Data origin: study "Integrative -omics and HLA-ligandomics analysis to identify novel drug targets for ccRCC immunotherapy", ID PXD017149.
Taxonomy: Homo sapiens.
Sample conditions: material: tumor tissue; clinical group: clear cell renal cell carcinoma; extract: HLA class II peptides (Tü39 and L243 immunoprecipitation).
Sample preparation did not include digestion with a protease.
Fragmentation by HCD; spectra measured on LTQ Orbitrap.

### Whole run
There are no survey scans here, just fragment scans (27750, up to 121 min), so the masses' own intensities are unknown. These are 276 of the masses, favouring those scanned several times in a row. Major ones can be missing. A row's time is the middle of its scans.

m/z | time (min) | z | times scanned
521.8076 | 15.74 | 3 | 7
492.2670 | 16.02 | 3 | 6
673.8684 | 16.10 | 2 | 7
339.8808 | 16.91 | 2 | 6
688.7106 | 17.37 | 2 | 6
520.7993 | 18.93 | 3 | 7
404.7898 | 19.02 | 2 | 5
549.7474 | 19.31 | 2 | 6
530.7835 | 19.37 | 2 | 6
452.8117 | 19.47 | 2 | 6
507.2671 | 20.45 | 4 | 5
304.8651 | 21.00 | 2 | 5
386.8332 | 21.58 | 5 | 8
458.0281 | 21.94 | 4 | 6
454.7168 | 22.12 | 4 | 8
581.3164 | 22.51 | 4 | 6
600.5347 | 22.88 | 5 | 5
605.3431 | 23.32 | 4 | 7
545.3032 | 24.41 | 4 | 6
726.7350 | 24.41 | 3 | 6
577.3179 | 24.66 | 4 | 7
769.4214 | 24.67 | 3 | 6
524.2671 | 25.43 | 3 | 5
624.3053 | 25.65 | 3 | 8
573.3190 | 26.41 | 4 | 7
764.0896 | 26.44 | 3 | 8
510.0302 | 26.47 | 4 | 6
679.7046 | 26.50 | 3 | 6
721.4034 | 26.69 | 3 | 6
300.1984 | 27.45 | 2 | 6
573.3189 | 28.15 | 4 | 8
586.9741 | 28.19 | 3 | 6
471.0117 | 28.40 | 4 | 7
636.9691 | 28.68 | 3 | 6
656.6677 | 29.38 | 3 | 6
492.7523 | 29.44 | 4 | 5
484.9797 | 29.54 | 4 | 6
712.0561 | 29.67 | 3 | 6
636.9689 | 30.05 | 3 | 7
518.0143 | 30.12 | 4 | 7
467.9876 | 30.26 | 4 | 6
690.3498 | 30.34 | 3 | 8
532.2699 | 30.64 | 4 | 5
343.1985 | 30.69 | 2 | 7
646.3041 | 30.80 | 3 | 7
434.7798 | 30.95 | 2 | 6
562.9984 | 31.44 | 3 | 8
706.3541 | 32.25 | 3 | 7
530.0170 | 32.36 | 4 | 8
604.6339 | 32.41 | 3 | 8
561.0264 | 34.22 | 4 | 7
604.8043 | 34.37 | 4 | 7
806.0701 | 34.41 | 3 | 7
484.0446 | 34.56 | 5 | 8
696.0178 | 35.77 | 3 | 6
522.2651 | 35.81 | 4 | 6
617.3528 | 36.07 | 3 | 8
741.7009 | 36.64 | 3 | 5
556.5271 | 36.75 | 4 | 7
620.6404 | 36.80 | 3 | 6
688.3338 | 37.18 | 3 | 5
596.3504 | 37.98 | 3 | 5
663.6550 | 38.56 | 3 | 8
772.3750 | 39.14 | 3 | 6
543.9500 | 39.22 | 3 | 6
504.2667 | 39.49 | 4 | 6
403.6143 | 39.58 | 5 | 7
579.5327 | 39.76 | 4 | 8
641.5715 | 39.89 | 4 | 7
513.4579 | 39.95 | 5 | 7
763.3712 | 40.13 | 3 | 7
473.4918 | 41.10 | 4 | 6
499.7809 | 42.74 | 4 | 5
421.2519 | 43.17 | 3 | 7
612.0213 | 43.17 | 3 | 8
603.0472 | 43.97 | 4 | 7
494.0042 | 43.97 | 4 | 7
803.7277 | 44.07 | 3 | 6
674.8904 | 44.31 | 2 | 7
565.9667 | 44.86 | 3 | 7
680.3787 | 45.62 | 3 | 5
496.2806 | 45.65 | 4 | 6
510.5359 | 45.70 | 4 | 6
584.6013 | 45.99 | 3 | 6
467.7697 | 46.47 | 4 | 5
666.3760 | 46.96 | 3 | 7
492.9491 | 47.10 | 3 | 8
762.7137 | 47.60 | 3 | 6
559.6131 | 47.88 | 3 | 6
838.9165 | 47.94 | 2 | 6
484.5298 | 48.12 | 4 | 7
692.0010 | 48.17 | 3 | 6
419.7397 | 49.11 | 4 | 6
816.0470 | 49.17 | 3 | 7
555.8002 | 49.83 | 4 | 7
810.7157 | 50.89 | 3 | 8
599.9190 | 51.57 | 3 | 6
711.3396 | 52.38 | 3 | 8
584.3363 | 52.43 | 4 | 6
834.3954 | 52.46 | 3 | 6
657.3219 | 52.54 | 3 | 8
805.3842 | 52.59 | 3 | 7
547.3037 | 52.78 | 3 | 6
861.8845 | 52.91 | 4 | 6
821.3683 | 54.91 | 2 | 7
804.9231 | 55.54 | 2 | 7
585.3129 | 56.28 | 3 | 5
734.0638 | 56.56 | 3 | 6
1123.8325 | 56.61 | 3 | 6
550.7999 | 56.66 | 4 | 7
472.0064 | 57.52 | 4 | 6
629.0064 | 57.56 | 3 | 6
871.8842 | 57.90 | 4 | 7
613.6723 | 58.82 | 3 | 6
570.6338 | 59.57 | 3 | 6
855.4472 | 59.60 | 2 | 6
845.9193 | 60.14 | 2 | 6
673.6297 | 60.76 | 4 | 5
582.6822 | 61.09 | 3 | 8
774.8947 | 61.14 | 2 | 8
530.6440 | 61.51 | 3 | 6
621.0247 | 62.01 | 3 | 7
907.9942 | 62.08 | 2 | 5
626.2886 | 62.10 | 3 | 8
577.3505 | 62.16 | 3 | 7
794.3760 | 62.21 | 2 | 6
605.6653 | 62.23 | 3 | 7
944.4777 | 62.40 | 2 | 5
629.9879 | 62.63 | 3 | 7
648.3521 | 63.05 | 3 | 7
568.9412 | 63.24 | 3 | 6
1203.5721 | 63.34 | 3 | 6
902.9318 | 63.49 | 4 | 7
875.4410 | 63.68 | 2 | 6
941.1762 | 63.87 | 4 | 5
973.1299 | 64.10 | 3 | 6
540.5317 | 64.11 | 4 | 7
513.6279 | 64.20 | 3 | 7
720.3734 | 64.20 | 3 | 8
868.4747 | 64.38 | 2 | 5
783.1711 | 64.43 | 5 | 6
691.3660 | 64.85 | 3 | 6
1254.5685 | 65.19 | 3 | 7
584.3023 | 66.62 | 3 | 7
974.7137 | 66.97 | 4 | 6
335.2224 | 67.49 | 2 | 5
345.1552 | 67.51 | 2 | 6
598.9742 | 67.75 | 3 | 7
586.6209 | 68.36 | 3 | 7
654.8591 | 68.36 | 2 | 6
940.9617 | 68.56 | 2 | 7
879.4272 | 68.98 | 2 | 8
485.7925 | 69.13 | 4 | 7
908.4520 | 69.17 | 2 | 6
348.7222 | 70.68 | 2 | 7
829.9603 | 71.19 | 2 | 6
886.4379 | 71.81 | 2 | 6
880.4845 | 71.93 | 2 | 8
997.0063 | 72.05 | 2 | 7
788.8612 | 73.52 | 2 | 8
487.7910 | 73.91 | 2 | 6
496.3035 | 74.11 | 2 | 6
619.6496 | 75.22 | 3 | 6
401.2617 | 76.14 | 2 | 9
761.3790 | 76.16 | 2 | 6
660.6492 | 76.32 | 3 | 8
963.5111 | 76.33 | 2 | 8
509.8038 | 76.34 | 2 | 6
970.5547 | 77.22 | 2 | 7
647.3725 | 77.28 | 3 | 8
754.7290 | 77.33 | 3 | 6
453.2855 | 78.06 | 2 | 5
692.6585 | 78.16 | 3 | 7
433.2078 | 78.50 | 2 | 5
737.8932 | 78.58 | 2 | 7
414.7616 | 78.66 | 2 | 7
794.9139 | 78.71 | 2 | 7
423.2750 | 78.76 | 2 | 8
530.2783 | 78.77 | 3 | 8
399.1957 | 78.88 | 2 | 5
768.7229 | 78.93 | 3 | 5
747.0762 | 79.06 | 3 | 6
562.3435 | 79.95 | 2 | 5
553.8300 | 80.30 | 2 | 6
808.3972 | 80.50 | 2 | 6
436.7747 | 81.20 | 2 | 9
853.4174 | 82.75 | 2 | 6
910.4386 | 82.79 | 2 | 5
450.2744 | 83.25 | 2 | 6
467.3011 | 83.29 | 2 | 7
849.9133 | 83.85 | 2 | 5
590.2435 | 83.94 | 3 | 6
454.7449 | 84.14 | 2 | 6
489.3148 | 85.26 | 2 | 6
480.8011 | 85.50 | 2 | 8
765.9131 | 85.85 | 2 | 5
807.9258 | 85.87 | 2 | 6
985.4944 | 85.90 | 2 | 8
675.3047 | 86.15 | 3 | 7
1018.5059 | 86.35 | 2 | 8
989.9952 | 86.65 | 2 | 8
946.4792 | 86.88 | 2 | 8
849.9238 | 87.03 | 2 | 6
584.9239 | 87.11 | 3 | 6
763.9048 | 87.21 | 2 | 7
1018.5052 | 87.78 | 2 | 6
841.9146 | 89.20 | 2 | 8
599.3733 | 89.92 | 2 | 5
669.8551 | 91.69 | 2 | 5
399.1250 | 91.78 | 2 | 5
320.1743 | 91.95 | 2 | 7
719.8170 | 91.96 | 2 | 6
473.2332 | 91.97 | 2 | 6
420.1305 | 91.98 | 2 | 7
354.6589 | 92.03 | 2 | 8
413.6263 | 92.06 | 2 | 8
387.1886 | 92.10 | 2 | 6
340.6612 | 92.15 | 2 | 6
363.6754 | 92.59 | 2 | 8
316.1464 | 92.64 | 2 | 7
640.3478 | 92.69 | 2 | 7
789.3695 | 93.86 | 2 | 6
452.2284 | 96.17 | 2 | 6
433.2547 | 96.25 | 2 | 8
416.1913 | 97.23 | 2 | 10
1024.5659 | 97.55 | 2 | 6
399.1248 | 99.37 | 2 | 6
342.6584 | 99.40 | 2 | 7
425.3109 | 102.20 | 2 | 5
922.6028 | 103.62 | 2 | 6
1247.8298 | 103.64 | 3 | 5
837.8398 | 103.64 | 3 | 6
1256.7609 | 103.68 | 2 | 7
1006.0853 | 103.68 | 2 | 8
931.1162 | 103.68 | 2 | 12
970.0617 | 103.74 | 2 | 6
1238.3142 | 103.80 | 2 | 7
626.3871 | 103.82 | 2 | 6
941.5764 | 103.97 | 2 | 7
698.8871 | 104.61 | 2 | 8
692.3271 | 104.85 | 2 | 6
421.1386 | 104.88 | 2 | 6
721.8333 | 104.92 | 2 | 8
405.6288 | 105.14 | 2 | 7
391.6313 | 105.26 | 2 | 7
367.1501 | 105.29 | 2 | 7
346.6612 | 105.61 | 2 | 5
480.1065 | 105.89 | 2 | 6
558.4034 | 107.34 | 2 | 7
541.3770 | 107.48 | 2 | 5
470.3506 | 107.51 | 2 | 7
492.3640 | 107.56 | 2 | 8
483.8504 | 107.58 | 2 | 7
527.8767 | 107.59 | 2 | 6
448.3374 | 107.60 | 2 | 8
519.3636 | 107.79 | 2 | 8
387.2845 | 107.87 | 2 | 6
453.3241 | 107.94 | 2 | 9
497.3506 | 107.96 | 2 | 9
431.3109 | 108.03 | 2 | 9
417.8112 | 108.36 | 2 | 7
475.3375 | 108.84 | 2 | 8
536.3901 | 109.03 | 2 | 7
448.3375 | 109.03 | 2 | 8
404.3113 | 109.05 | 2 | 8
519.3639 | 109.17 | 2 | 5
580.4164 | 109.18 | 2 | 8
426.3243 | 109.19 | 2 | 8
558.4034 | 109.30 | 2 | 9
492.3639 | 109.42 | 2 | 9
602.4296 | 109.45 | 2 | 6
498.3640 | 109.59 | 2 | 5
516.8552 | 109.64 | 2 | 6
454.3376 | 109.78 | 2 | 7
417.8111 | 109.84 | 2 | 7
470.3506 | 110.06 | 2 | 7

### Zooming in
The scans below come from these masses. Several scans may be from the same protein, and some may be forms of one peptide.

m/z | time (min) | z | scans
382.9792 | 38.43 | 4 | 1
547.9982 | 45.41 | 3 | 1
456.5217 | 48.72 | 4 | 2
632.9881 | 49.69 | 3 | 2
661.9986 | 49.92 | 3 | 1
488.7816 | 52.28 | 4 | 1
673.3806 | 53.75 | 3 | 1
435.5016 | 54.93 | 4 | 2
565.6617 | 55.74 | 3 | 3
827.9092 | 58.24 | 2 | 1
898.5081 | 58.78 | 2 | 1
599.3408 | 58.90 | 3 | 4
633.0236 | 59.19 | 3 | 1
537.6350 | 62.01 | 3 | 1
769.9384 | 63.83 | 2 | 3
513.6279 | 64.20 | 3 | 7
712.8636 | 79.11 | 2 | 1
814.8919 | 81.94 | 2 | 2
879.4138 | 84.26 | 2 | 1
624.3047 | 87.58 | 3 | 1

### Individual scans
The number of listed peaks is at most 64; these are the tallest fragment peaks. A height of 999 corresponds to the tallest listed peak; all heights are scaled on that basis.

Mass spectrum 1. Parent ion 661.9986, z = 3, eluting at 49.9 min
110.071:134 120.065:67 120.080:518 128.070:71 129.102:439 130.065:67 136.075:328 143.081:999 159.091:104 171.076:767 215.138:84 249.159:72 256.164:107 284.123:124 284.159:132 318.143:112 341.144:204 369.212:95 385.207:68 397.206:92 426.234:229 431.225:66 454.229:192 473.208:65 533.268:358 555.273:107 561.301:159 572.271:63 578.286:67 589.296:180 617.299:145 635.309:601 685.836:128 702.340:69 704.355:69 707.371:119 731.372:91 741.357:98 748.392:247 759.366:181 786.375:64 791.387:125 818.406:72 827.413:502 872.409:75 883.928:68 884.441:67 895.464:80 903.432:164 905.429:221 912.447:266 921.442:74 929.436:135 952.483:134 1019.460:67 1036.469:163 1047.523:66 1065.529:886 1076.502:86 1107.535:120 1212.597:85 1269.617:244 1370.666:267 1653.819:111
Assignments: {"120.065": "y1", "704.355": "y6", "791.387": "y7", "905.429": "y8", "1036.469": "y9", "431.225": "b4", "707.371": "b6", "136.075": "imm(Y)"}
Assignment: SKNTLYLQMNSLRAEDT
Conf.: very likely, 90%
Source protein: Immunoglobulin heavy variable 3-30-5 (IGHV3-30-5, P0DP03) (or a close relative)

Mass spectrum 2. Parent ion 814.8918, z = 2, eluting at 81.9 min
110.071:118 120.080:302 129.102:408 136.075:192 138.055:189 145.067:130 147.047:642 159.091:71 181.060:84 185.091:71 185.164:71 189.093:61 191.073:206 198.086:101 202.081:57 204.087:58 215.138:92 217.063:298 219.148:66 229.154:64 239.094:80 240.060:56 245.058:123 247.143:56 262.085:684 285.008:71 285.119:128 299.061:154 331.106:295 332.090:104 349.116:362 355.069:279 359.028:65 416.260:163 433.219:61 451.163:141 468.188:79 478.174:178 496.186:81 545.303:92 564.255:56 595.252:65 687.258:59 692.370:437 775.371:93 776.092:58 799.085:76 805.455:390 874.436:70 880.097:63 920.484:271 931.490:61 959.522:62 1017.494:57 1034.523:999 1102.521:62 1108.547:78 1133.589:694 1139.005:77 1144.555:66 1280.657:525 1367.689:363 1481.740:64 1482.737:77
Assignments: {"416.260": "y4", "545.303": "y5", "692.370": "y6", "805.455": "y7", "920.484": "y8", "1034.523": "y9", "1133.589": "y10", "1280.657": "y11", "1367.689": "y12", "1481.740": "y13", "262.085": "b2", "349.116": "b3", "496.186": "b4", "595.252": "b5", "1017.494": "y9-NH3", "198.086": "b2-CH4SO", "245.058": "b2-NH3", "285.119": "b3-CH4SO", "331.106": "b3-H2O", "332.090": "b3-NH3", "478.174": "b4-H2O", "468.188": "a4", "202.081": "internal NS", "219.148": "internal FV-CO", "247.143": "internal FV", "433.219": "internal FER", "120.080": "imm(F)", "1482.737": "y13 isotope"}
Assignment: M[+15.9949]NSFVNDIFERIAG
Conf.: near certain, 99%
Source protein: Histone H2B type 1-D (H2BC5, P58876) (or a close relative)

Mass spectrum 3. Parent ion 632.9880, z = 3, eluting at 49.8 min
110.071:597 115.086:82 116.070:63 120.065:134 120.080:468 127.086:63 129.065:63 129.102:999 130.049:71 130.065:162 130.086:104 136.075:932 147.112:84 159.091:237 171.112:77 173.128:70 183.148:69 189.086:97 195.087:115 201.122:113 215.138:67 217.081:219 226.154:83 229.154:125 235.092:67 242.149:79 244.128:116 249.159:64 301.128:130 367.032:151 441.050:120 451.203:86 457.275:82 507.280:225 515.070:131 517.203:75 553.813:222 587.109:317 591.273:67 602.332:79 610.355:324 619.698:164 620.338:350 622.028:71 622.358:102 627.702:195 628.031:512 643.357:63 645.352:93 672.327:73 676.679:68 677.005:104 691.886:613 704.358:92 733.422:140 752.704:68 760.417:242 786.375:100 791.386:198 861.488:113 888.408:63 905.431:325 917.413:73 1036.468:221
Against scan 1, the neutral mass is about 87.03 Da lighter. Recurring here: that scan's y1, y6, y7, y8 and y9. Moved by the same mass: scan 1's b6 to 620.338 (b5 here).
Assignments: {"120.065": "y1", "235.092": "y2", "591.273": "y5", "704.358": "y6", "791.386": "y7", "905.431": "y8", "1036.468": "y9", "457.275": "b4", "620.338": "b5", "733.422": "b6", "861.488": "b7", "217.081": "y2-H2O", "888.408": "y8-NH3", "602.332": "b5-H2O", "136.075": "imm(Y)"}
Assignment: KNTLYLQMNSLRAEDT
Conf.: near certain, 99%
Source protein: Immunoglobulin heavy variable 3-30-5 (IGHV3-30-5, P0DP03) (or a close relative)

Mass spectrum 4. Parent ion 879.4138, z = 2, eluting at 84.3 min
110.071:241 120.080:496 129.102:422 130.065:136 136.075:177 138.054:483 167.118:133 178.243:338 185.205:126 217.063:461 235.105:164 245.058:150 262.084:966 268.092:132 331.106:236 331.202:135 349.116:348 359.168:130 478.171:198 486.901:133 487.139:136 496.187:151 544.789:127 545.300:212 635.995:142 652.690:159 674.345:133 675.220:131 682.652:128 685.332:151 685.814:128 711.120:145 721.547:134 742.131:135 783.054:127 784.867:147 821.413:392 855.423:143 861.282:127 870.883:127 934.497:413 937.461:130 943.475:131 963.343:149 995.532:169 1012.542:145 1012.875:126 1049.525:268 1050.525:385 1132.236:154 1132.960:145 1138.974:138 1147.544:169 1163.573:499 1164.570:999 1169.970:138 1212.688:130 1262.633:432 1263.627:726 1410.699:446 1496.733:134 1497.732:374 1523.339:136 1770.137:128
Relative to scan 2, this peptide measures about 129.04 Da heavier. The peaks in common include scan 2's b2, b3 and b4. Moved by the same mass: scan 2's y4 to 545.300 (y5 here), y5 to 674.345 (y6 here), y6 to 821.413 (y7 here), y7 to 934.497 (y8 here), y8 to 1049.525 (y9 here).
Assignments: {"545.300": "y5", "674.345": "y6", "821.413": "y7", "934.497": "y8", "1049.525": "y9", "1163.573": "y10", "1262.633": "y11", "1496.733": "y13", "262.084": "b2", "349.116": "b3", "496.187": "b4", "245.058": "b2-NH3", "331.106": "b3-H2O", "478.171": "b4-H2O", "120.080": "imm(F)"}
Assignment: M[+15.9949]NSFVNDIFERIAGE
Conf.: near certain, 99%
Source protein: Histone H2B type 1-D (H2BC5, P58876) (or a close relative)

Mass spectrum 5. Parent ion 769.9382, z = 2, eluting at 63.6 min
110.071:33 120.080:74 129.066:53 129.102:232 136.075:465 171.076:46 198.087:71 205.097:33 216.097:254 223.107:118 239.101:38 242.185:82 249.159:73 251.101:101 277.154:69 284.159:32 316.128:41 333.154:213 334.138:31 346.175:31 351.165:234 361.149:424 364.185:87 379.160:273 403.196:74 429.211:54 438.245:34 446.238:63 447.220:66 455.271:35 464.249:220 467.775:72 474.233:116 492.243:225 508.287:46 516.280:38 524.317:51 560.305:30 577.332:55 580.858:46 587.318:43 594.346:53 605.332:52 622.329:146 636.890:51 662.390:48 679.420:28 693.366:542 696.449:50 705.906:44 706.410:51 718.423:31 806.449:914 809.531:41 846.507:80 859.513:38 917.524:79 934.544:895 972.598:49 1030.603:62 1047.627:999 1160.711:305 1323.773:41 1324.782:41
Assignments: {"239.101": "y2", "508.287": "y4", "622.329": "y5", "693.366": "y6", "806.449": "y7", "934.544": "y8", "467.775": "y8^2", "1047.627": "y9", "524.317": "y9^2", "1160.711": "y10", "580.858": "y10^2", "1323.773": "y11", "662.390": "y11^2", "705.906": "y12^2", "129.066": "b2", "216.097": "b3", "379.160": "b4", "492.243": "b5", "605.332": "b6", "846.507": "b8", "594.346": "b11^2", "917.524": "y8-NH3", "1030.603": "y9-NH3", "198.087": "b3-H2O", "361.149": "b4-H2O", "474.233": "b5-H2O", "587.318": "b6-H2O", "351.165": "a4", "464.249": "a5", "577.332": "a6", "223.107": "internal SY-CO", "242.185": "internal LK", "249.159": "internal YI-CO", "251.101": "internal SY", "277.154": "internal YI", "346.175": "internal SYI-H2O", "364.185": "internal SYI", "455.271": "internal LANR", "136.075": "imm(Y)", "706.410": "y12^2 isotope", "1324.782": "y11 isotope"}
Assignment: GASYILKLANRLYG
Conf.: near certain, 99%
Source protein: Leukocyte elastase inhibitor (SERPINB1, P30740)

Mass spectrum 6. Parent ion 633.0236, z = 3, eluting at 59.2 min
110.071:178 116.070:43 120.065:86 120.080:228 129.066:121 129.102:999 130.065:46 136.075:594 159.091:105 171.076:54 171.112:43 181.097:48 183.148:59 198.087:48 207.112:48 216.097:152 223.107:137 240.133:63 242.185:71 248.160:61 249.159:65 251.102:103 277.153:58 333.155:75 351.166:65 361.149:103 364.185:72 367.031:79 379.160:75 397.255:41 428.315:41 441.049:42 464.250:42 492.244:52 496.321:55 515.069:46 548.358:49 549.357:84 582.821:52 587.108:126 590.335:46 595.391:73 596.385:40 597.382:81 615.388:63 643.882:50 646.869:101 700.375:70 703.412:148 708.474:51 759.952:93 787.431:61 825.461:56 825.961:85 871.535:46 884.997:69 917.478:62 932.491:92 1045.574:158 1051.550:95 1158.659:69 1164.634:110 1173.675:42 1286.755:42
Against scan 5, this peptide measures about 358.19 Da heavier. The peaks in common include scan 5's b2, b3, b4 and b5. Moved by the same mass, divided by the ion's charge: scan 5's y6 to 1051.550 (y9 here), y7 to 1164.634 (y10 here), y8^2 to 646.869 (y11^2 here), y9^2 to 703.412 (y12^2 here), y10^2 to 759.952 (y13^2 here).
Assignments: {"120.065": "y1", "248.160": "y2", "1051.550": "y9", "1164.634": "y10", "582.821": "y10^2", "646.869": "y11^2", "703.412": "y12^2", "759.952": "y13^2", "884.997": "y15^2", "590.335": "y15^3", "129.066": "b2", "216.097": "b3", "379.160": "b4", "492.244": "b5", "116.070": "y2-NH3^2", "198.087": "b3-H2O", "361.149": "b4-H2O", "351.166": "a4", "464.250": "a5", "364.185": "internal SYI", "136.075": "imm(Y)"}
Assignment: GASYILKLANRLYGEKT
Conf.: near certain, 99%
Source protein: Leukocyte elastase inhibitor (SERPINB1, P30740)

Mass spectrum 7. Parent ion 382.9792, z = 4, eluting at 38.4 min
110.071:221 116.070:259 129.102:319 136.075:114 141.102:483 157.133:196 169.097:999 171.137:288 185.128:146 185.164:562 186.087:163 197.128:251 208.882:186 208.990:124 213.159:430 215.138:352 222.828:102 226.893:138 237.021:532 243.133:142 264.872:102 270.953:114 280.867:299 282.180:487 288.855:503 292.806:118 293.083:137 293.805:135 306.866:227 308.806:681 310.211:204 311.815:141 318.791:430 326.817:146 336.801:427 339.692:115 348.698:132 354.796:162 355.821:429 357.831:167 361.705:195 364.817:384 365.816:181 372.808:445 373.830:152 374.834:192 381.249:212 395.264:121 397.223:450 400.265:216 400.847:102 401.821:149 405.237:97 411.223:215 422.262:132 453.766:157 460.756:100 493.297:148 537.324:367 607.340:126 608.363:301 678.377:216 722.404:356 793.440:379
Assignments: {"116.070": "y1", "400.265": "y3", "537.324": "y4", "608.363": "y5", "722.404": "y6", "361.705": "y6^2", "793.440": "y7", "397.223": "y7^2", "453.766": "y8^2", "213.159": "b2", "310.211": "b3", "381.249": "b4", "185.164": "a2", "282.180": "internal PAL", "411.223": "internal PALE", "422.262": "internal HRK", "493.297": "internal AHRK", "110.071": "imm(H)"}
Assignment: IVPALEIANAHRKP
Conf.: near certain, 99%
Source protein: 60 kDa heat shock protein, mitochondrial (HSPD1, P10809)

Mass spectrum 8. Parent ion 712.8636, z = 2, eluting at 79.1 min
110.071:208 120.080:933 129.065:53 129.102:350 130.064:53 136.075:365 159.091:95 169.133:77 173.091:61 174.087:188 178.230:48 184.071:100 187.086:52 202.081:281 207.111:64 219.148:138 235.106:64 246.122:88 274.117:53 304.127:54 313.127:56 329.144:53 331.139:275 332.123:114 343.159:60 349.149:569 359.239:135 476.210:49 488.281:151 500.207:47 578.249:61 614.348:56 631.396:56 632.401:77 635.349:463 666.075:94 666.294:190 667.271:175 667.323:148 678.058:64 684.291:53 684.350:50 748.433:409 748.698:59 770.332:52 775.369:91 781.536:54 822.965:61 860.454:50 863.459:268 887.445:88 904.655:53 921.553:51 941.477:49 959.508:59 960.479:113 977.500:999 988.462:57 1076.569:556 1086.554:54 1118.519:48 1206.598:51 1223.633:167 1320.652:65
Assignments: {"359.239": "y3", "488.281": "y4", "635.349": "y5", "748.433": "y6", "863.459": "y7", "977.500": "y8", "1076.569": "y9", "1223.633": "y10", "202.081": "b2", "349.149": "b3", "960.479": "y8-NH3", "184.071": "b2-H2O", "331.139": "b3-H2O", "332.123": "b3-NH3", "174.087": "a2", "207.111": "internal SF-CO", "235.106": "internal SF", "329.144": "internal VND", "343.159": "internal NDI", "476.210": "internal FVND", "120.080": "imm(F)"}
Assignment: NSFVNDIFERIA
Conf.: near certain, 99%
Source protein: Histone H2B type 1-D (H2BC5, P58876) (or a close relative)

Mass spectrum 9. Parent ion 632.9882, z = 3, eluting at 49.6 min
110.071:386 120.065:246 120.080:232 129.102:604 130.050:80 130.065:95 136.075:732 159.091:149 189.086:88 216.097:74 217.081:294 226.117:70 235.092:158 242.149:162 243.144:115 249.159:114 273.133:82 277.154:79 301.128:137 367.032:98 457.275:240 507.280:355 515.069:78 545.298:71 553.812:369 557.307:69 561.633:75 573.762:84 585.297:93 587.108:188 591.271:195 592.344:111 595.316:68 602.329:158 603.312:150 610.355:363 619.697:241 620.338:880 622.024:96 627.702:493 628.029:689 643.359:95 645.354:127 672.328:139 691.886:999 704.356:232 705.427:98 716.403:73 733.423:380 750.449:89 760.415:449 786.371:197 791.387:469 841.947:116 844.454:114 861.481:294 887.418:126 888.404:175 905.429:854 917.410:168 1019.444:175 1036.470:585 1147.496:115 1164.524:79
The same precursor as scan 3 and at about the same time. Recurring here: that scan's b7, y1, y2, y5, y6, y7, y8 and y9.
Assignments: {"120.065": "y1", "235.092": "y2", "591.271": "y5", "704.356": "y6", "791.387": "y7", "905.429": "y8", "1036.470": "y9", "1164.524": "y10", "243.144": "b2", "457.275": "b4", "620.338": "b5", "733.423": "b6", "861.481": "b7", "217.081": "y2-H2O", "887.418": "y8-H2O", "888.404": "y8-NH3", "1019.444": "y9-NH3", "1147.496": "y10-NH3", "573.762": "y10-H2O^2", "226.117": "b2-NH3", "602.329": "b5-H2O", "603.312": "b5-NH3", "844.454": "b7-NH3", "592.344": "a5", "705.427": "a6", "216.097": "internal NT", "242.149": "internal LQ", "249.159": "internal LY-CO", "277.154": "internal LY", "136.075": "imm(Y)"}
Assignment: KNTLYLQMNSLRAEDT
Conf.: near certain, 99%
Source protein: Immunoglobulin heavy variable 3-30-5 (IGHV3-30-5, P0DP03) (or a close relative)

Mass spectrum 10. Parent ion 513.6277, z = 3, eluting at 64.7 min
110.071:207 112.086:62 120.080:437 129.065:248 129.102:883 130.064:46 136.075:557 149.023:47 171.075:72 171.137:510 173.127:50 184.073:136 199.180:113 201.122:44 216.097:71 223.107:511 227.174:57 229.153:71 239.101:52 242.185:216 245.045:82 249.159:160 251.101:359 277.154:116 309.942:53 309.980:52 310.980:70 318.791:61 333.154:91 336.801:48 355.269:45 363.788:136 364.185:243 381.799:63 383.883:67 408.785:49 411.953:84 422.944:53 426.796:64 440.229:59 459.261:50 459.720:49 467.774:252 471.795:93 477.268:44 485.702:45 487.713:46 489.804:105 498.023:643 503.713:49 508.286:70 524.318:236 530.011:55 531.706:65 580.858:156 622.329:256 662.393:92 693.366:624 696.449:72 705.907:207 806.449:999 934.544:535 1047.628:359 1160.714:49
Same neutral mass as scan 5, at another charge. Recurring here: that scan's y8, y8^2, y9, y9^2, y10, y10^2, y11^2 and y12^2.
Assignments: {"239.101": "y2", "508.286": "y4", "622.329": "y5", "693.366": "y6", "806.449": "y7", "934.544": "y8", "467.774": "y8^2", "1047.628": "y9", "524.318": "y9^2", "1160.714": "y10", "580.858": "y10^2", "662.393": "y11^2", "705.907": "y12^2", "129.065": "b2", "216.097": "b3", "459.261": "y8-NH3^2", "199.180": "internal IL-CO", "223.107": "internal SY-CO", "227.174": "internal IL", "242.185": "internal LK", "249.159": "internal YI-CO", "251.101": "internal SY", "277.154": "internal YI", "355.269": "internal ILK", "364.185": "internal SYI", "477.268": "internal SYIL", "112.086": "imm(R-NH3)", "136.075": "imm(Y)"}
Assignment: GASYILKLANRLYG
Conf.: near certain, 99%
Source protein: Leukocyte elastase inhibitor (SERPINB1, P30740)

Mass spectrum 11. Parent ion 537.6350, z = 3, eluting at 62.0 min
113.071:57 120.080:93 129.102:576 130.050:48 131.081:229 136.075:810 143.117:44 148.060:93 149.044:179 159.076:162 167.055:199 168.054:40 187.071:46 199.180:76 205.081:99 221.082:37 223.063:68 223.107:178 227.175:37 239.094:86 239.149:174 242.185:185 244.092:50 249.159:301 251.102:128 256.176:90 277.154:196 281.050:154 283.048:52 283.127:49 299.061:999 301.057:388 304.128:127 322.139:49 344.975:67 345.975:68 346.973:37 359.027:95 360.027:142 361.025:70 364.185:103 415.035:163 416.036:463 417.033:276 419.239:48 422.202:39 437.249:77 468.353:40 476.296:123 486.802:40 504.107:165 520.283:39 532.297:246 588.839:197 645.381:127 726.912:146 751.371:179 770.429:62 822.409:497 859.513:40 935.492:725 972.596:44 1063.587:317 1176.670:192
Assignments: {"148.060": "y1", "205.081": "y2", "751.371": "y6", "822.409": "y7", "935.492": "y8", "1063.587": "y9", "532.297": "y9^2", "1176.670": "y10", "588.839": "y10^2", "645.381": "y11^2", "726.912": "y12^2", "770.429": "y13^2", "159.076": "b2", "322.139": "b3", "130.050": "y1-H2O", "187.071": "y2-H2O", "304.128": "b3-H2O", "131.081": "a2", "364.185": "internal SYI", "468.353": "internal ILKL", "136.075": "imm(Y)"}
Assignment: ASYILKLANRLYGE
Conf.: near certain, 99%
Source protein: Leukocyte elastase inhibitor (SERPINB1, P30740)

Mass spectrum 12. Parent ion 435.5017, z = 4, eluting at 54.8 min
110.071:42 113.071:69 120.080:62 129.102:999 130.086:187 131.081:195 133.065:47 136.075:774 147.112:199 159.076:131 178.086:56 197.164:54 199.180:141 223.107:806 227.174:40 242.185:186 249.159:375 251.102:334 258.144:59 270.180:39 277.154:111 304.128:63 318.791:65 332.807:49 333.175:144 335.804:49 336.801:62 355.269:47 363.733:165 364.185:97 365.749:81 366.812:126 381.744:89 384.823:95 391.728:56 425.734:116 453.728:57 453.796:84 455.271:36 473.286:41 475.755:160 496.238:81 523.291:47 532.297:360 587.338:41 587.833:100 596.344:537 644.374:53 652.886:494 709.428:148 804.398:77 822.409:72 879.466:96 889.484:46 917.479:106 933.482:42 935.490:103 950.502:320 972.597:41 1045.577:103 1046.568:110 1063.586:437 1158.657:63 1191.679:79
Compared with scan 11, the neutral mass is about 128.09 Da heavier. Shared peaks include that scan's b2. Shifted by that mass: scan 11's y2 to 333.175 (y3 here), y6 to 879.466 (y7 here), y7 to 950.502 (y8 here), y8 to 1063.586 (y9 here), y9 to 1191.679 (y10 here).
Assignments: {"147.112": "y1", "333.175": "y3", "496.238": "y4", "879.466": "y7", "950.502": "y8", "475.755": "y8^2", "1063.586": "y9", "532.297": "y9^2", "1191.679": "y10", "596.344": "y10^2", "652.886": "y11^2", "709.428": "y12^2", "473.286": "y12^3", "159.076": "b2", "129.102": "y1-H2O", "130.086": "y1-NH3", "258.144": "y2-H2O", "933.482": "y8-NH3", "1045.577": "y9-H2O", "1046.568": "y9-NH3", "523.291": "y9-H2O^2", "587.338": "y10-H2O^2", "587.833": "y10-NH3^2", "644.374": "y11-NH3^2", "304.128": "b3-H2O", "131.081": "a2", "199.180": "internal IL-CO", "223.107": "internal SY-CO", "227.174": "internal IL", "242.185": "internal LK", "249.159": "internal YI-CO", "251.102": "internal SY", "277.154": "internal YI", "355.269": "internal ILK", "364.185": "internal SYI", "455.271": "internal LANR", "136.075": "imm(Y)"}
Assignment: ASYILKLANRLYGEK
Conf.: near certain, 99%
Source protein: Leukocyte elastase inhibitor (SERPINB1, P30740)

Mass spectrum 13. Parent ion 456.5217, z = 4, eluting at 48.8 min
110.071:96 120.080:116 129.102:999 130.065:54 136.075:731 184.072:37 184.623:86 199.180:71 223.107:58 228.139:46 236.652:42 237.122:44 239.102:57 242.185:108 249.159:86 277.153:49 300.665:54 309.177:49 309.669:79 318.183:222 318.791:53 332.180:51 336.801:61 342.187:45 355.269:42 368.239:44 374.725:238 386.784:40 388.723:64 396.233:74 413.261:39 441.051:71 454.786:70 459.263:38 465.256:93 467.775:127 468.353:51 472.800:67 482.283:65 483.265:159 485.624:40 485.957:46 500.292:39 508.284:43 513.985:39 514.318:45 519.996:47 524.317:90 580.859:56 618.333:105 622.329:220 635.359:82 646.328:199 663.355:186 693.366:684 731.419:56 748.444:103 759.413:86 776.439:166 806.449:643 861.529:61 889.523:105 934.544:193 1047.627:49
Relative to scan 5, the neutral mass is about 284.20 Da heavier. The peaks in common include that scan's y5, y6, y7, y8, y8^2, y9, y9^2 and y10^2. Shifted by that mass: scan 5's b2 to 413.261 (b4 here), b3 to 500.292 (b5 here), b4 to 663.355 (b6 here), b5 to 776.439 (b7 here), b6 to 889.523 (b8 here).
Assignments: {"239.102": "y2", "508.284": "y4", "622.329": "y5", "693.366": "y6", "806.449": "y7", "934.544": "y8", "467.775": "y8^2", "1047.627": "y9", "524.317": "y9^2", "580.859": "y10^2", "413.261": "b4", "500.292": "b5", "663.355": "b6", "332.180": "b6^2", "776.439": "b7", "388.723": "b7^2", "889.523": "b8", "459.263": "y8-NH3^2", "396.233": "b4-NH3", "482.283": "b5-H2O", "483.265": "b5-NH3", "646.328": "b6-NH3", "759.413": "b7-NH3", "635.359": "a6", "748.444": "a7", "861.529": "a8", "242.185": "internal LK", "249.159": "internal YI-CO", "277.153": "internal YI", "342.187": "internal ANR", "355.269": "internal ILK", "468.353": "internal ILKL", "136.075": "imm(Y)"}
Assignment: KRGASYILKLANRLYG
Conf.: near certain, 99%
Source protein: Leukocyte elastase inhibitor (SERPINB1, P30740)

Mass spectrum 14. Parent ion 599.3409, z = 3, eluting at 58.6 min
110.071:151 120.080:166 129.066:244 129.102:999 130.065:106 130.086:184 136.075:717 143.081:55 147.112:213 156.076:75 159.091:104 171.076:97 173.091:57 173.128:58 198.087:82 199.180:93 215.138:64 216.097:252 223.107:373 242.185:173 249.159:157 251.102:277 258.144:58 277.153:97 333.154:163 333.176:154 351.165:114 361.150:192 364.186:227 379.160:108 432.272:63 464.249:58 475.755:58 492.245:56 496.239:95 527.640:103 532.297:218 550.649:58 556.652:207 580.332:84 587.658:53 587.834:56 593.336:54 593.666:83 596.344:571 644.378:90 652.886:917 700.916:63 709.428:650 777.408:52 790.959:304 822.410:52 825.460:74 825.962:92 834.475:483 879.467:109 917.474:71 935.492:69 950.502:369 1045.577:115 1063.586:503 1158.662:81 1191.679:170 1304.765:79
Compared with scan 12, the neutral mass is about 57.02 Da heavier. The peaks in common include scan 12's y8, y8^2, y9, y9^2, y10, y10^2, y11^2 and y12^2. Moved by the same mass: that scan's b2 to 216.097 (b3 here).
Assignments: {"147.112": "y1", "333.176": "y3", "496.239": "y4", "879.467": "y7", "950.502": "y8", "475.755": "y8^2", "1063.586": "y9", "532.297": "y9^2", "1191.679": "y10", "596.344": "y10^2", "1304.765": "y11", "652.886": "y11^2", "709.428": "y12^2", "790.959": "y13^2", "527.640": "y13^3", "834.475": "y14^2", "556.652": "y14^3", "580.332": "y15^3", "129.066": "b2", "216.097": "b3", "379.160": "b4", "492.245": "b5", "129.102": "y1-H2O", "130.086": "y1-NH3", "258.144": "y2-H2O", "1045.577": "y9-H2O", "587.834": "y10-NH3^2", "644.378": "y11-NH3^2", "700.916": "y12-NH3^2", "825.962": "y14-NH3^2", "198.087": "b3-H2O", "361.150": "b4-H2O", "351.165": "a4", "464.249": "a5", "593.336": "prec-H2O^3", "593.666": "prec-NH3^3", "223.107": "internal SY-CO", "242.185": "internal LK", "249.159": "internal YI-CO", "251.102": "internal SY", "277.153": "internal YI", "364.186": "internal SYI", "136.075": "imm(Y)"}
Assignment: GASYILKLANRLYGEK
Conf.: near certain, 99%
Source protein: Leukocyte elastase inhibitor (SERPINB1, P30740)

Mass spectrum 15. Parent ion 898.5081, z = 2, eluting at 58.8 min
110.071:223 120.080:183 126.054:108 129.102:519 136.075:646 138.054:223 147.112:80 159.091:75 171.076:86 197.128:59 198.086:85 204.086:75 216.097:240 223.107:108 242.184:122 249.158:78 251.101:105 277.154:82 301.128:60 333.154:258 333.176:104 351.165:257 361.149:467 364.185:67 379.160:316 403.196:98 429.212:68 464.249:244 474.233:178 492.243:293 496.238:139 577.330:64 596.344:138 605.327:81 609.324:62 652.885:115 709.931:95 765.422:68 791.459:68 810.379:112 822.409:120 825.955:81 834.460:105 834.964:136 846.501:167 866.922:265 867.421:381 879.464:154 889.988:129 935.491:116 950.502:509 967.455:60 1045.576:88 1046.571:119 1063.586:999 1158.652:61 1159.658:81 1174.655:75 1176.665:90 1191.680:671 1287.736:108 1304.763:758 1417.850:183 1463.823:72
The same neutral mass as scan 14, at another charge and at about the same time. Recurring here: that scan's y4, y7, y8, y9, y10, y10^2, y11 and y11^2.
Assignments: {"147.112": "y1", "333.176": "y3", "496.238": "y4", "609.324": "y5", "765.422": "y6", "879.464": "y7", "950.502": "y8", "1063.586": "y9", "1191.680": "y10", "596.344": "y10^2", "1304.763": "y11", "652.885": "y11^2", "1417.850": "y12", "216.097": "b3", "379.160": "b4", "492.243": "b5", "605.327": "b6", "846.501": "b8", "1463.823": "b13", "129.102": "y1-H2O", "1045.576": "y9-H2O", "1174.655": "y10-NH3", "1287.736": "y11-NH3", "825.955": "y14-NH3^2", "198.086": "b3-H2O", "361.149": "b4-H2O", "474.233": "b5-H2O", "351.165": "a4", "464.249": "a5", "577.330": "a6", "889.988": "prec-NH3^2", "223.107": "internal SY-CO", "242.184": "internal LK", "249.158": "internal YI-CO", "251.101": "internal SY", "277.154": "internal YI", "364.185": "internal SYI", "136.075": "imm(Y)"}
Assignment: GASYILKLANRLYGEK
Conf.: near certain, 99%
Source protein: Leukocyte elastase inhibitor (SERPINB1, P30740)

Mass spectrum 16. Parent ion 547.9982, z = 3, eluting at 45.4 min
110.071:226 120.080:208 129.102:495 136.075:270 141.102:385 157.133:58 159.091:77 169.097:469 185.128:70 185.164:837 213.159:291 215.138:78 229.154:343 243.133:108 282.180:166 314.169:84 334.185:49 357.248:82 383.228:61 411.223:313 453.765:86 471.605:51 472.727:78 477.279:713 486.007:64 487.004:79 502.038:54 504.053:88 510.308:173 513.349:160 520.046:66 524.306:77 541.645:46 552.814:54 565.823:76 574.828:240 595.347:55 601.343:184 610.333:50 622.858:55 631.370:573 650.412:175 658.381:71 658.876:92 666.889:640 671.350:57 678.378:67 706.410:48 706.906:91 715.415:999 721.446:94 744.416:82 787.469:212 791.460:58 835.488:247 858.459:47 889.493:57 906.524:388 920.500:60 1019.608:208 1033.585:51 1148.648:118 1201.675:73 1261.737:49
Relative to scan 7, this peptide measures about 113.09 Da heavier. Recurring here: scan 7's b2. Moved by the same mass: scan 7's y1 to 229.154 (y2 here), y3 to 513.349 (y4 here), y4 to 650.412 (y5 here), y5 to 721.446 (y6 here), y6 to 835.488 (y7 here).
Assignments: {"229.154": "y2", "357.248": "y3", "513.349": "y4", "650.412": "y5", "721.446": "y6", "835.488": "y7", "906.524": "y8", "453.765": "y8^2", "1019.608": "y9", "510.308": "y9^2", "1148.648": "y10", "574.828": "y10^2", "1261.737": "y11", "631.370": "y11^2", "666.889": "y12^2", "715.415": "y13^2", "477.279": "y13^3", "213.159": "b2", "889.493": "y8-NH3", "565.823": "y10-H2O^2", "622.858": "y11-NH3^2", "658.381": "y12-NH3^2", "706.410": "y13-H2O^2", "706.906": "y13-NH3^2", "185.164": "a2", "141.102": "internal PA-CO", "157.133": "internal AL-CO", "169.097": "internal PA", "185.128": "internal AL", "215.138": "internal LE-CO", "243.133": "internal LE", "282.180": "internal PAL", "314.169": "internal ALE", "411.223": "internal PALE", "524.306": "internal PALEI", "595.347": "internal PALEIA", "110.071": "imm(H)"}
Assignment: IVPALEIANAHRKPL
Conf.: near certain, 99%
Source protein: 60 kDa heat shock protein, mitochondrial (HSPD1, P10809)

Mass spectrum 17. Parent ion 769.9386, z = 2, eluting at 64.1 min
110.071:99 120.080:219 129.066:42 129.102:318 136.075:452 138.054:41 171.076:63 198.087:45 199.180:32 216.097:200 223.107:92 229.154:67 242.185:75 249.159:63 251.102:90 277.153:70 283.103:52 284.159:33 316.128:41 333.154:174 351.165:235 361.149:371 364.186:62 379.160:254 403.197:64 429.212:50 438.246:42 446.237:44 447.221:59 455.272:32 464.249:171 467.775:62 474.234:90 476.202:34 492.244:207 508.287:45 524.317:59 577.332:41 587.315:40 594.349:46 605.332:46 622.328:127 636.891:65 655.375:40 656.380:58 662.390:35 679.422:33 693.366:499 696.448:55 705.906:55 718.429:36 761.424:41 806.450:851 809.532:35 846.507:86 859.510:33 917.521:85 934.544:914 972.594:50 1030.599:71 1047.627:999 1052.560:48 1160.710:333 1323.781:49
The same precursor as scan 5 and at about the same time. The peaks in common include that scan's y8, y8^2, y9, y9^2, y10, y11, y11^2 and y12^2.
Assignments: {"508.287": "y4", "622.328": "y5", "693.366": "y6", "806.450": "y7", "934.544": "y8", "467.775": "y8^2", "1047.627": "y9", "524.317": "y9^2", "1160.710": "y10", "1323.781": "y11", "662.390": "y11^2", "705.906": "y12^2", "129.066": "b2", "216.097": "b3", "379.160": "b4", "492.244": "b5", "605.332": "b6", "846.507": "b8", "594.349": "b11^2", "917.521": "y8-NH3", "1030.599": "y9-NH3", "198.087": "b3-H2O", "361.149": "b4-H2O", "474.234": "b5-H2O", "587.315": "b6-H2O", "351.165": "a4", "464.249": "a5", "577.332": "a6", "761.424": "prec-NH3^2", "223.107": "internal SY-CO", "242.185": "internal LK", "249.159": "internal YI-CO", "251.102": "internal SY", "277.153": "internal YI", "364.186": "internal SYI", "455.272": "internal LANR", "136.075": "imm(Y)"}
Assignment: GASYILKLANRLYG
Conf.: near certain, 99%
Source protein: Leukocyte elastase inhibitor (SERPINB1, P30740)

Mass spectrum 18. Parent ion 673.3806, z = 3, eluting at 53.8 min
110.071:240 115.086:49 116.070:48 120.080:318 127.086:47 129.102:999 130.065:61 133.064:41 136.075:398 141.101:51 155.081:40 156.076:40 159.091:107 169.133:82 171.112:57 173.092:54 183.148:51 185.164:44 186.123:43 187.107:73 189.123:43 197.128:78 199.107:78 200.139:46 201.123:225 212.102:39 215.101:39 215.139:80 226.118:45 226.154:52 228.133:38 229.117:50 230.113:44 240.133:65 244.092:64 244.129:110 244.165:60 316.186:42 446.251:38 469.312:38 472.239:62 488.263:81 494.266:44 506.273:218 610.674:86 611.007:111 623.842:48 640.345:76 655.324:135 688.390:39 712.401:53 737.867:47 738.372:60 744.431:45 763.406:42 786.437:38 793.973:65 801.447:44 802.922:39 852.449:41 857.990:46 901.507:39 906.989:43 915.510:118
Assignments: {"189.123": "y2", "229.117": "b2", "472.239": "b4", "763.406": "b6", "446.251": "b7^2", "623.842": "b11^2", "744.431": "b13^2", "793.973": "b14^2", "857.990": "b15^2", "915.510": "b16^2", "171.112": "y2-H2O", "494.266": "b8-H2O^2", "906.989": "b16-NH3^2", "201.123": "a2", "469.312": "internal KLVQ", "136.075": "imm(Y)"}
Assignment: DLKDKYKNIGAKLVQDVA
Conf.: near certain, 99%
Source protein: 60 kDa heat shock protein, mitochondrial (HSPD1, P10809)

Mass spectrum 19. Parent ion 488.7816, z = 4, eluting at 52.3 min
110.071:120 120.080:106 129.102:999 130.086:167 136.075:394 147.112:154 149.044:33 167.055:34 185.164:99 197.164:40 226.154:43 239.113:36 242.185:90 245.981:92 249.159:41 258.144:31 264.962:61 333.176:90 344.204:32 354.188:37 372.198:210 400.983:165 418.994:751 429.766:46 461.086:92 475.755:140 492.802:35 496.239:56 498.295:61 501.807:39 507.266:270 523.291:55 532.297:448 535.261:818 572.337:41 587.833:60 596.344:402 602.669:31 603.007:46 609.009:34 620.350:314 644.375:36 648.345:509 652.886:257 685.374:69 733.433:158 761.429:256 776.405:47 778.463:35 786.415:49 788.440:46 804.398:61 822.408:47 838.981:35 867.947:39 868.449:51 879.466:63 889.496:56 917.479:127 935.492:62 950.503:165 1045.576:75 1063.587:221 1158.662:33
Relative to scan 15, this peptide measures about 156.10 Da heavier. Shared peaks include scan 15's y1, y3, y4, y7, y8, y9, y10^2 and y11^2. Shifted by that mass: that scan's b3 to 372.198 (b4 here), b4 to 535.261 (b5 here), b5 to 648.345 (b6 here), b6 to 761.429 (b7 here).
Assignments: {"147.112": "y1", "333.176": "y3", "496.239": "y4", "879.466": "y7", "950.503": "y8", "475.755": "y8^2", "1063.587": "y9", "532.297": "y9^2", "596.344": "y10^2", "652.886": "y11^2", "372.198": "b4", "535.261": "b5", "648.345": "b6", "761.429": "b7", "501.807": "b9^2", "838.981": "b15^2", "602.669": "b16^3", "129.102": "y1-H2O", "130.086": "y1-NH3", "258.144": "y2-H2O", "1045.576": "y9-H2O", "523.291": "y9-H2O^2", "587.833": "y10-NH3^2", "644.375": "y11-NH3^2", "889.496": "y16-H2O^2", "354.188": "b4-H2O", "492.802": "b9-H2O^2", "344.204": "a4", "507.266": "a5", "620.350": "a6", "733.433": "a7", "242.185": "internal LK", "136.075": "imm(Y)", "603.007": "b16^3 isotope"}
Assignment: RGASYILKLANRLYGEK
Conf.: near certain, 99%
Source protein: Leukocyte elastase inhibitor (SERPINB1, P30740)

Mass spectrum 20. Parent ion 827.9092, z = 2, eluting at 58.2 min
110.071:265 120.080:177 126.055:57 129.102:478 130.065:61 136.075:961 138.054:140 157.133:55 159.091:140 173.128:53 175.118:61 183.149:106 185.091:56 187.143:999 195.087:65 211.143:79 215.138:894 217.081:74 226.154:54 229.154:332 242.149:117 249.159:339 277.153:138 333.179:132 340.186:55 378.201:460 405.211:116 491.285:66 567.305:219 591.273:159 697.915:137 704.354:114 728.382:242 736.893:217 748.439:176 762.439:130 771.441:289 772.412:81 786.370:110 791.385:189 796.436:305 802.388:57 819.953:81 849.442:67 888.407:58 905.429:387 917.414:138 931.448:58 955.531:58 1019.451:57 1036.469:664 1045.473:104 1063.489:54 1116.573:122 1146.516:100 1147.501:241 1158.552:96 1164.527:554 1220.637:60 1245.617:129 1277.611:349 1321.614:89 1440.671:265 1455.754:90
Relative to scan 3, the neutral mass is about 242.14 Da lighter. Recurring here: that scan's y5, y6, y7, y8 and y9. Moved by the same mass: that scan's b4 to 215.138 (b2 here), b5 to 378.201 (b3 here), b6 to 491.285 (b4 here).
Assignments: {"591.273": "y5", "704.354": "y6", "791.385": "y7", "905.429": "y8", "1036.469": "y9", "1164.527": "y10", "1277.611": "y11", "1440.671": "y12", "215.138": "b2", "378.201": "b3", "491.285": "b4", "1220.637": "b10", "217.081": "y2-H2O", "888.407": "y8-NH3", "1019.451": "y9-NH3", "1146.516": "y10-H2O", "1147.501": "y10-NH3", "187.143": "a2", "242.149": "internal LQ", "249.159": "internal LY-CO", "277.153": "internal LY", "405.211": "internal YLQ", "136.075": "imm(Y)"}
Assignment: TLYLQMNSLRAEDT
Conf.: near certain, 99%
Source protein: Immunoglobulin heavy variable 3-30-5 (IGHV3-30-5, P0DP03) (or a close relative)

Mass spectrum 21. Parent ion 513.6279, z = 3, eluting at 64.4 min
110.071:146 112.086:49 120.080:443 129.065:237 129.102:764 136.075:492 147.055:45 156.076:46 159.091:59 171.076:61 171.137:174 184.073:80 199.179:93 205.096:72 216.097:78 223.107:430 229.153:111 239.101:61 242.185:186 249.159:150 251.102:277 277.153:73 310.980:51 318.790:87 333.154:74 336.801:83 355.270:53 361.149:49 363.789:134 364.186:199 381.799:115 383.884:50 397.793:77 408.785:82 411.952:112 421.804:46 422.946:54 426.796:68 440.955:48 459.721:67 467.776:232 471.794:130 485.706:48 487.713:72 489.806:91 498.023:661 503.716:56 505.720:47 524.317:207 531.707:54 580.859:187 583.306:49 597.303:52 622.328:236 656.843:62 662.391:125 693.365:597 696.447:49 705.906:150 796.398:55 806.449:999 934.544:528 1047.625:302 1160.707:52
The same neutral mass as scan 5, at another charge. The peaks in common include scan 5's y8, y8^2, y9, y9^2, y10, y10^2, y11^2 and y12^2.
Assignments: {"239.101": "y2", "622.328": "y5", "693.365": "y6", "806.449": "y7", "934.544": "y8", "467.776": "y8^2", "1047.625": "y9", "524.317": "y9^2", "1160.707": "y10", "580.859": "y10^2", "662.391": "y11^2", "705.906": "y12^2", "129.065": "b2", "216.097": "b3", "361.149": "b4-H2O", "223.107": "internal SY-CO", "242.185": "internal LK", "249.159": "internal YI-CO", "251.102": "internal SY", "277.153": "internal YI", "355.270": "internal ILK", "364.186": "internal SYI", "112.086": "imm(R-NH3)", "136.075": "imm(Y)"}
Assignment: GASYILKLANRLYG
Conf.: near certain, 99%
Source protein: Leukocyte elastase inhibitor (SERPINB1, P30740)

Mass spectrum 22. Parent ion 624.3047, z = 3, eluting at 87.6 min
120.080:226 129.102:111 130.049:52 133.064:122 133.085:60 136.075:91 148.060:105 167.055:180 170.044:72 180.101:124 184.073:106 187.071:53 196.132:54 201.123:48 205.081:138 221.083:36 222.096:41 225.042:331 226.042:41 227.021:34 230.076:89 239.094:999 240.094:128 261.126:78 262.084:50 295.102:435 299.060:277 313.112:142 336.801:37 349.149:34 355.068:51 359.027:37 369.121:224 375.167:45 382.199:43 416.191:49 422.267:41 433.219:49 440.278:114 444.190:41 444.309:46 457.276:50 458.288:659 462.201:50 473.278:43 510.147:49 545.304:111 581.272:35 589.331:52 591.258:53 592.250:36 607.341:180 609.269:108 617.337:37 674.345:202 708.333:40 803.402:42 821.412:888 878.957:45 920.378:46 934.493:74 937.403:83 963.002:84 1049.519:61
Relative to scan 4, this peptide measures about 113.08 Da heavier. Shared peaks include scan 4's y5, y6, y7, y8 and y9. Shifted by that mass: scan 4's b2 to 375.167 (b3 here), b3 to 462.201 (b4 here), b4 to 609.269 (b5 here).
Assignments: {"148.060": "y1", "205.081": "y2", "545.304": "y5", "674.345": "y6", "821.412": "y7", "934.493": "y8", "1049.519": "y9", "261.126": "b2", "375.167": "b3", "462.201": "b4", "609.269": "b5", "708.333": "b6", "937.403": "b8", "130.049": "y1-H2O", "187.071": "y2-H2O", "803.402": "y7-H2O", "444.190": "b4-H2O", "591.258": "b5-H2O", "592.250": "b5-NH3", "920.378": "b8-NH3", "581.272": "a5", "349.149": "internal NSF", "433.219": "internal FER", "120.080": "imm(F)"}
Assignment: IM[+15.9949]NSFVNDIFERIAGE
Conf.: near certain, 99%
Source protein: Histone H2B type 1-D (H2BC5, P58876) (or a close relative)

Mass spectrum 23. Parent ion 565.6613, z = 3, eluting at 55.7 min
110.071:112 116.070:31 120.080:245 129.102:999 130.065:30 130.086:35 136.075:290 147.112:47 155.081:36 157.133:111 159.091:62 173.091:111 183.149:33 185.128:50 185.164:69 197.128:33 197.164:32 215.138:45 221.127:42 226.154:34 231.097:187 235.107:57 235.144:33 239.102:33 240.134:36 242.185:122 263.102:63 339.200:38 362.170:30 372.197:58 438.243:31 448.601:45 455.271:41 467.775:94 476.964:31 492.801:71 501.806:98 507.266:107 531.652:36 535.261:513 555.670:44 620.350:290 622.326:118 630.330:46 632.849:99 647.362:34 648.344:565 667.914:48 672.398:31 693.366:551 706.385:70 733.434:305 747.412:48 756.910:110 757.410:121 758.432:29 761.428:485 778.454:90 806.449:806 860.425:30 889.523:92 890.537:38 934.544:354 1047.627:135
Compared with scan 13, this peptide measures about 128.10 Da lighter. The peaks in common include that scan's y2, y5, y6, y7, y8, y8^2 and y9. Shifted by that mass: that scan's b5 to 372.197 (b4 here), b6 to 535.261 (b5 here), b7 to 648.344 (b6 here), b8 to 761.428 (b7 here).
Assignments: {"239.102": "y2", "622.326": "y5", "693.366": "y6", "806.449": "y7", "934.544": "y8", "467.775": "y8^2", "1047.627": "y9", "372.197": "b4", "535.261": "b5", "648.344": "b6", "761.428": "b7", "889.523": "b8", "501.806": "b9^2", "672.398": "b12^2", "630.330": "b6-H2O", "492.801": "b9-H2O^2", "507.266": "a5", "620.350": "a6", "733.434": "a7", "157.133": "internal LA-CO", "185.128": "internal LA", "242.185": "internal LK", "455.271": "internal LANR", "136.075": "imm(Y)"}
Assignment: RGASYILKLANRLYG
Conf.: near certain, 99%
Source protein: Leukocyte elastase inhibitor (SERPINB1, P30740)

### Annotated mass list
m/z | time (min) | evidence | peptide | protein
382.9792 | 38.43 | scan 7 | IVPALEIANAHRKP | HSPD1
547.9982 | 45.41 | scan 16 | IVPALEIANAHRKPL | HSPD1
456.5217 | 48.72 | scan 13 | KRGASYILKLANRLYG | SERPINB1
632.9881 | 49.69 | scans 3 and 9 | KNTLYLQMNSLRAEDT | IGHV3-30-5 (or a close relative)
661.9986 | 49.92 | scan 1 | SKNTLYLQMNSLRAEDT | IGHV3-30-5 (or a close relative)
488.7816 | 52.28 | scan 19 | RGASYILKLANRLYGEK | SERPINB1
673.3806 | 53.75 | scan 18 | DLKDKYKNIGAKLVQDVA | HSPD1
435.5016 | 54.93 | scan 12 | ASYILKLANRLYGEK | SERPINB1
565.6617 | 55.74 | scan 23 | RGASYILKLANRLYG | SERPINB1
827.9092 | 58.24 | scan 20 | TLYLQMNSLRAEDT | IGHV3-30-5 (or a close relative)
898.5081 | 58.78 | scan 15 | GASYILKLANRLYGEK | SERPINB1
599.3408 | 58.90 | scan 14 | GASYILKLANRLYGEK | SERPINB1
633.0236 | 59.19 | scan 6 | GASYILKLANRLYGEKT | SERPINB1
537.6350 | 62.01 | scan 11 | ASYILKLANRLYGE | SERPINB1
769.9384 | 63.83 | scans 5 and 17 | GASYILKLANRLYG | SERPINB1
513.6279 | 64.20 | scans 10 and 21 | GASYILKLANRLYG | SERPINB1
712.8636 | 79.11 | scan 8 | NSFVNDIFERIA | H2BC5 (or a close relative)
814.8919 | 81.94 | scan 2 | M[+15.9949]NSFVNDIFERIAG | H2BC5 (or a close relative)
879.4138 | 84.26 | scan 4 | M[+15.9949]NSFVNDIFERIAGE | H2BC5 (or a close relative)
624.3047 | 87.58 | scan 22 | IM[+15.9949]NSFVNDIFERIAGE | H2BC5 (or a close relative)

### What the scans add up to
- Scans 1, 3, 9 and 20: 3 peptides of Immunoglobulin heavy variable 3-30-5 (IGHV3-30-5, P0DP03). These scans cover residues 94-110 of its 117 residues. Each could also come from a close relative.
- Scans 2, 4, 8 and 22: 4 peptides of Histone H2B type 1-D (H2BC5, P58876). These scans cover residues 62-77 of its 126 residues. Each could also come from a close relative.
- Scans 5, 6, 10, 11, 12, 13, 14, 15, 17, 19, 21 and 23: 8 peptides of Leukocyte elastase inhibitor (SERPINB1, P30740). These scans cover residues 79-97 of its 379 residues.
- Scans 7, 16 and 18: 3 peptides of 60 kDa heat shock protein, mitochondrial (HSPD1, P10809). These scans cover residues 85-102 and 257-271 of its 573 residues.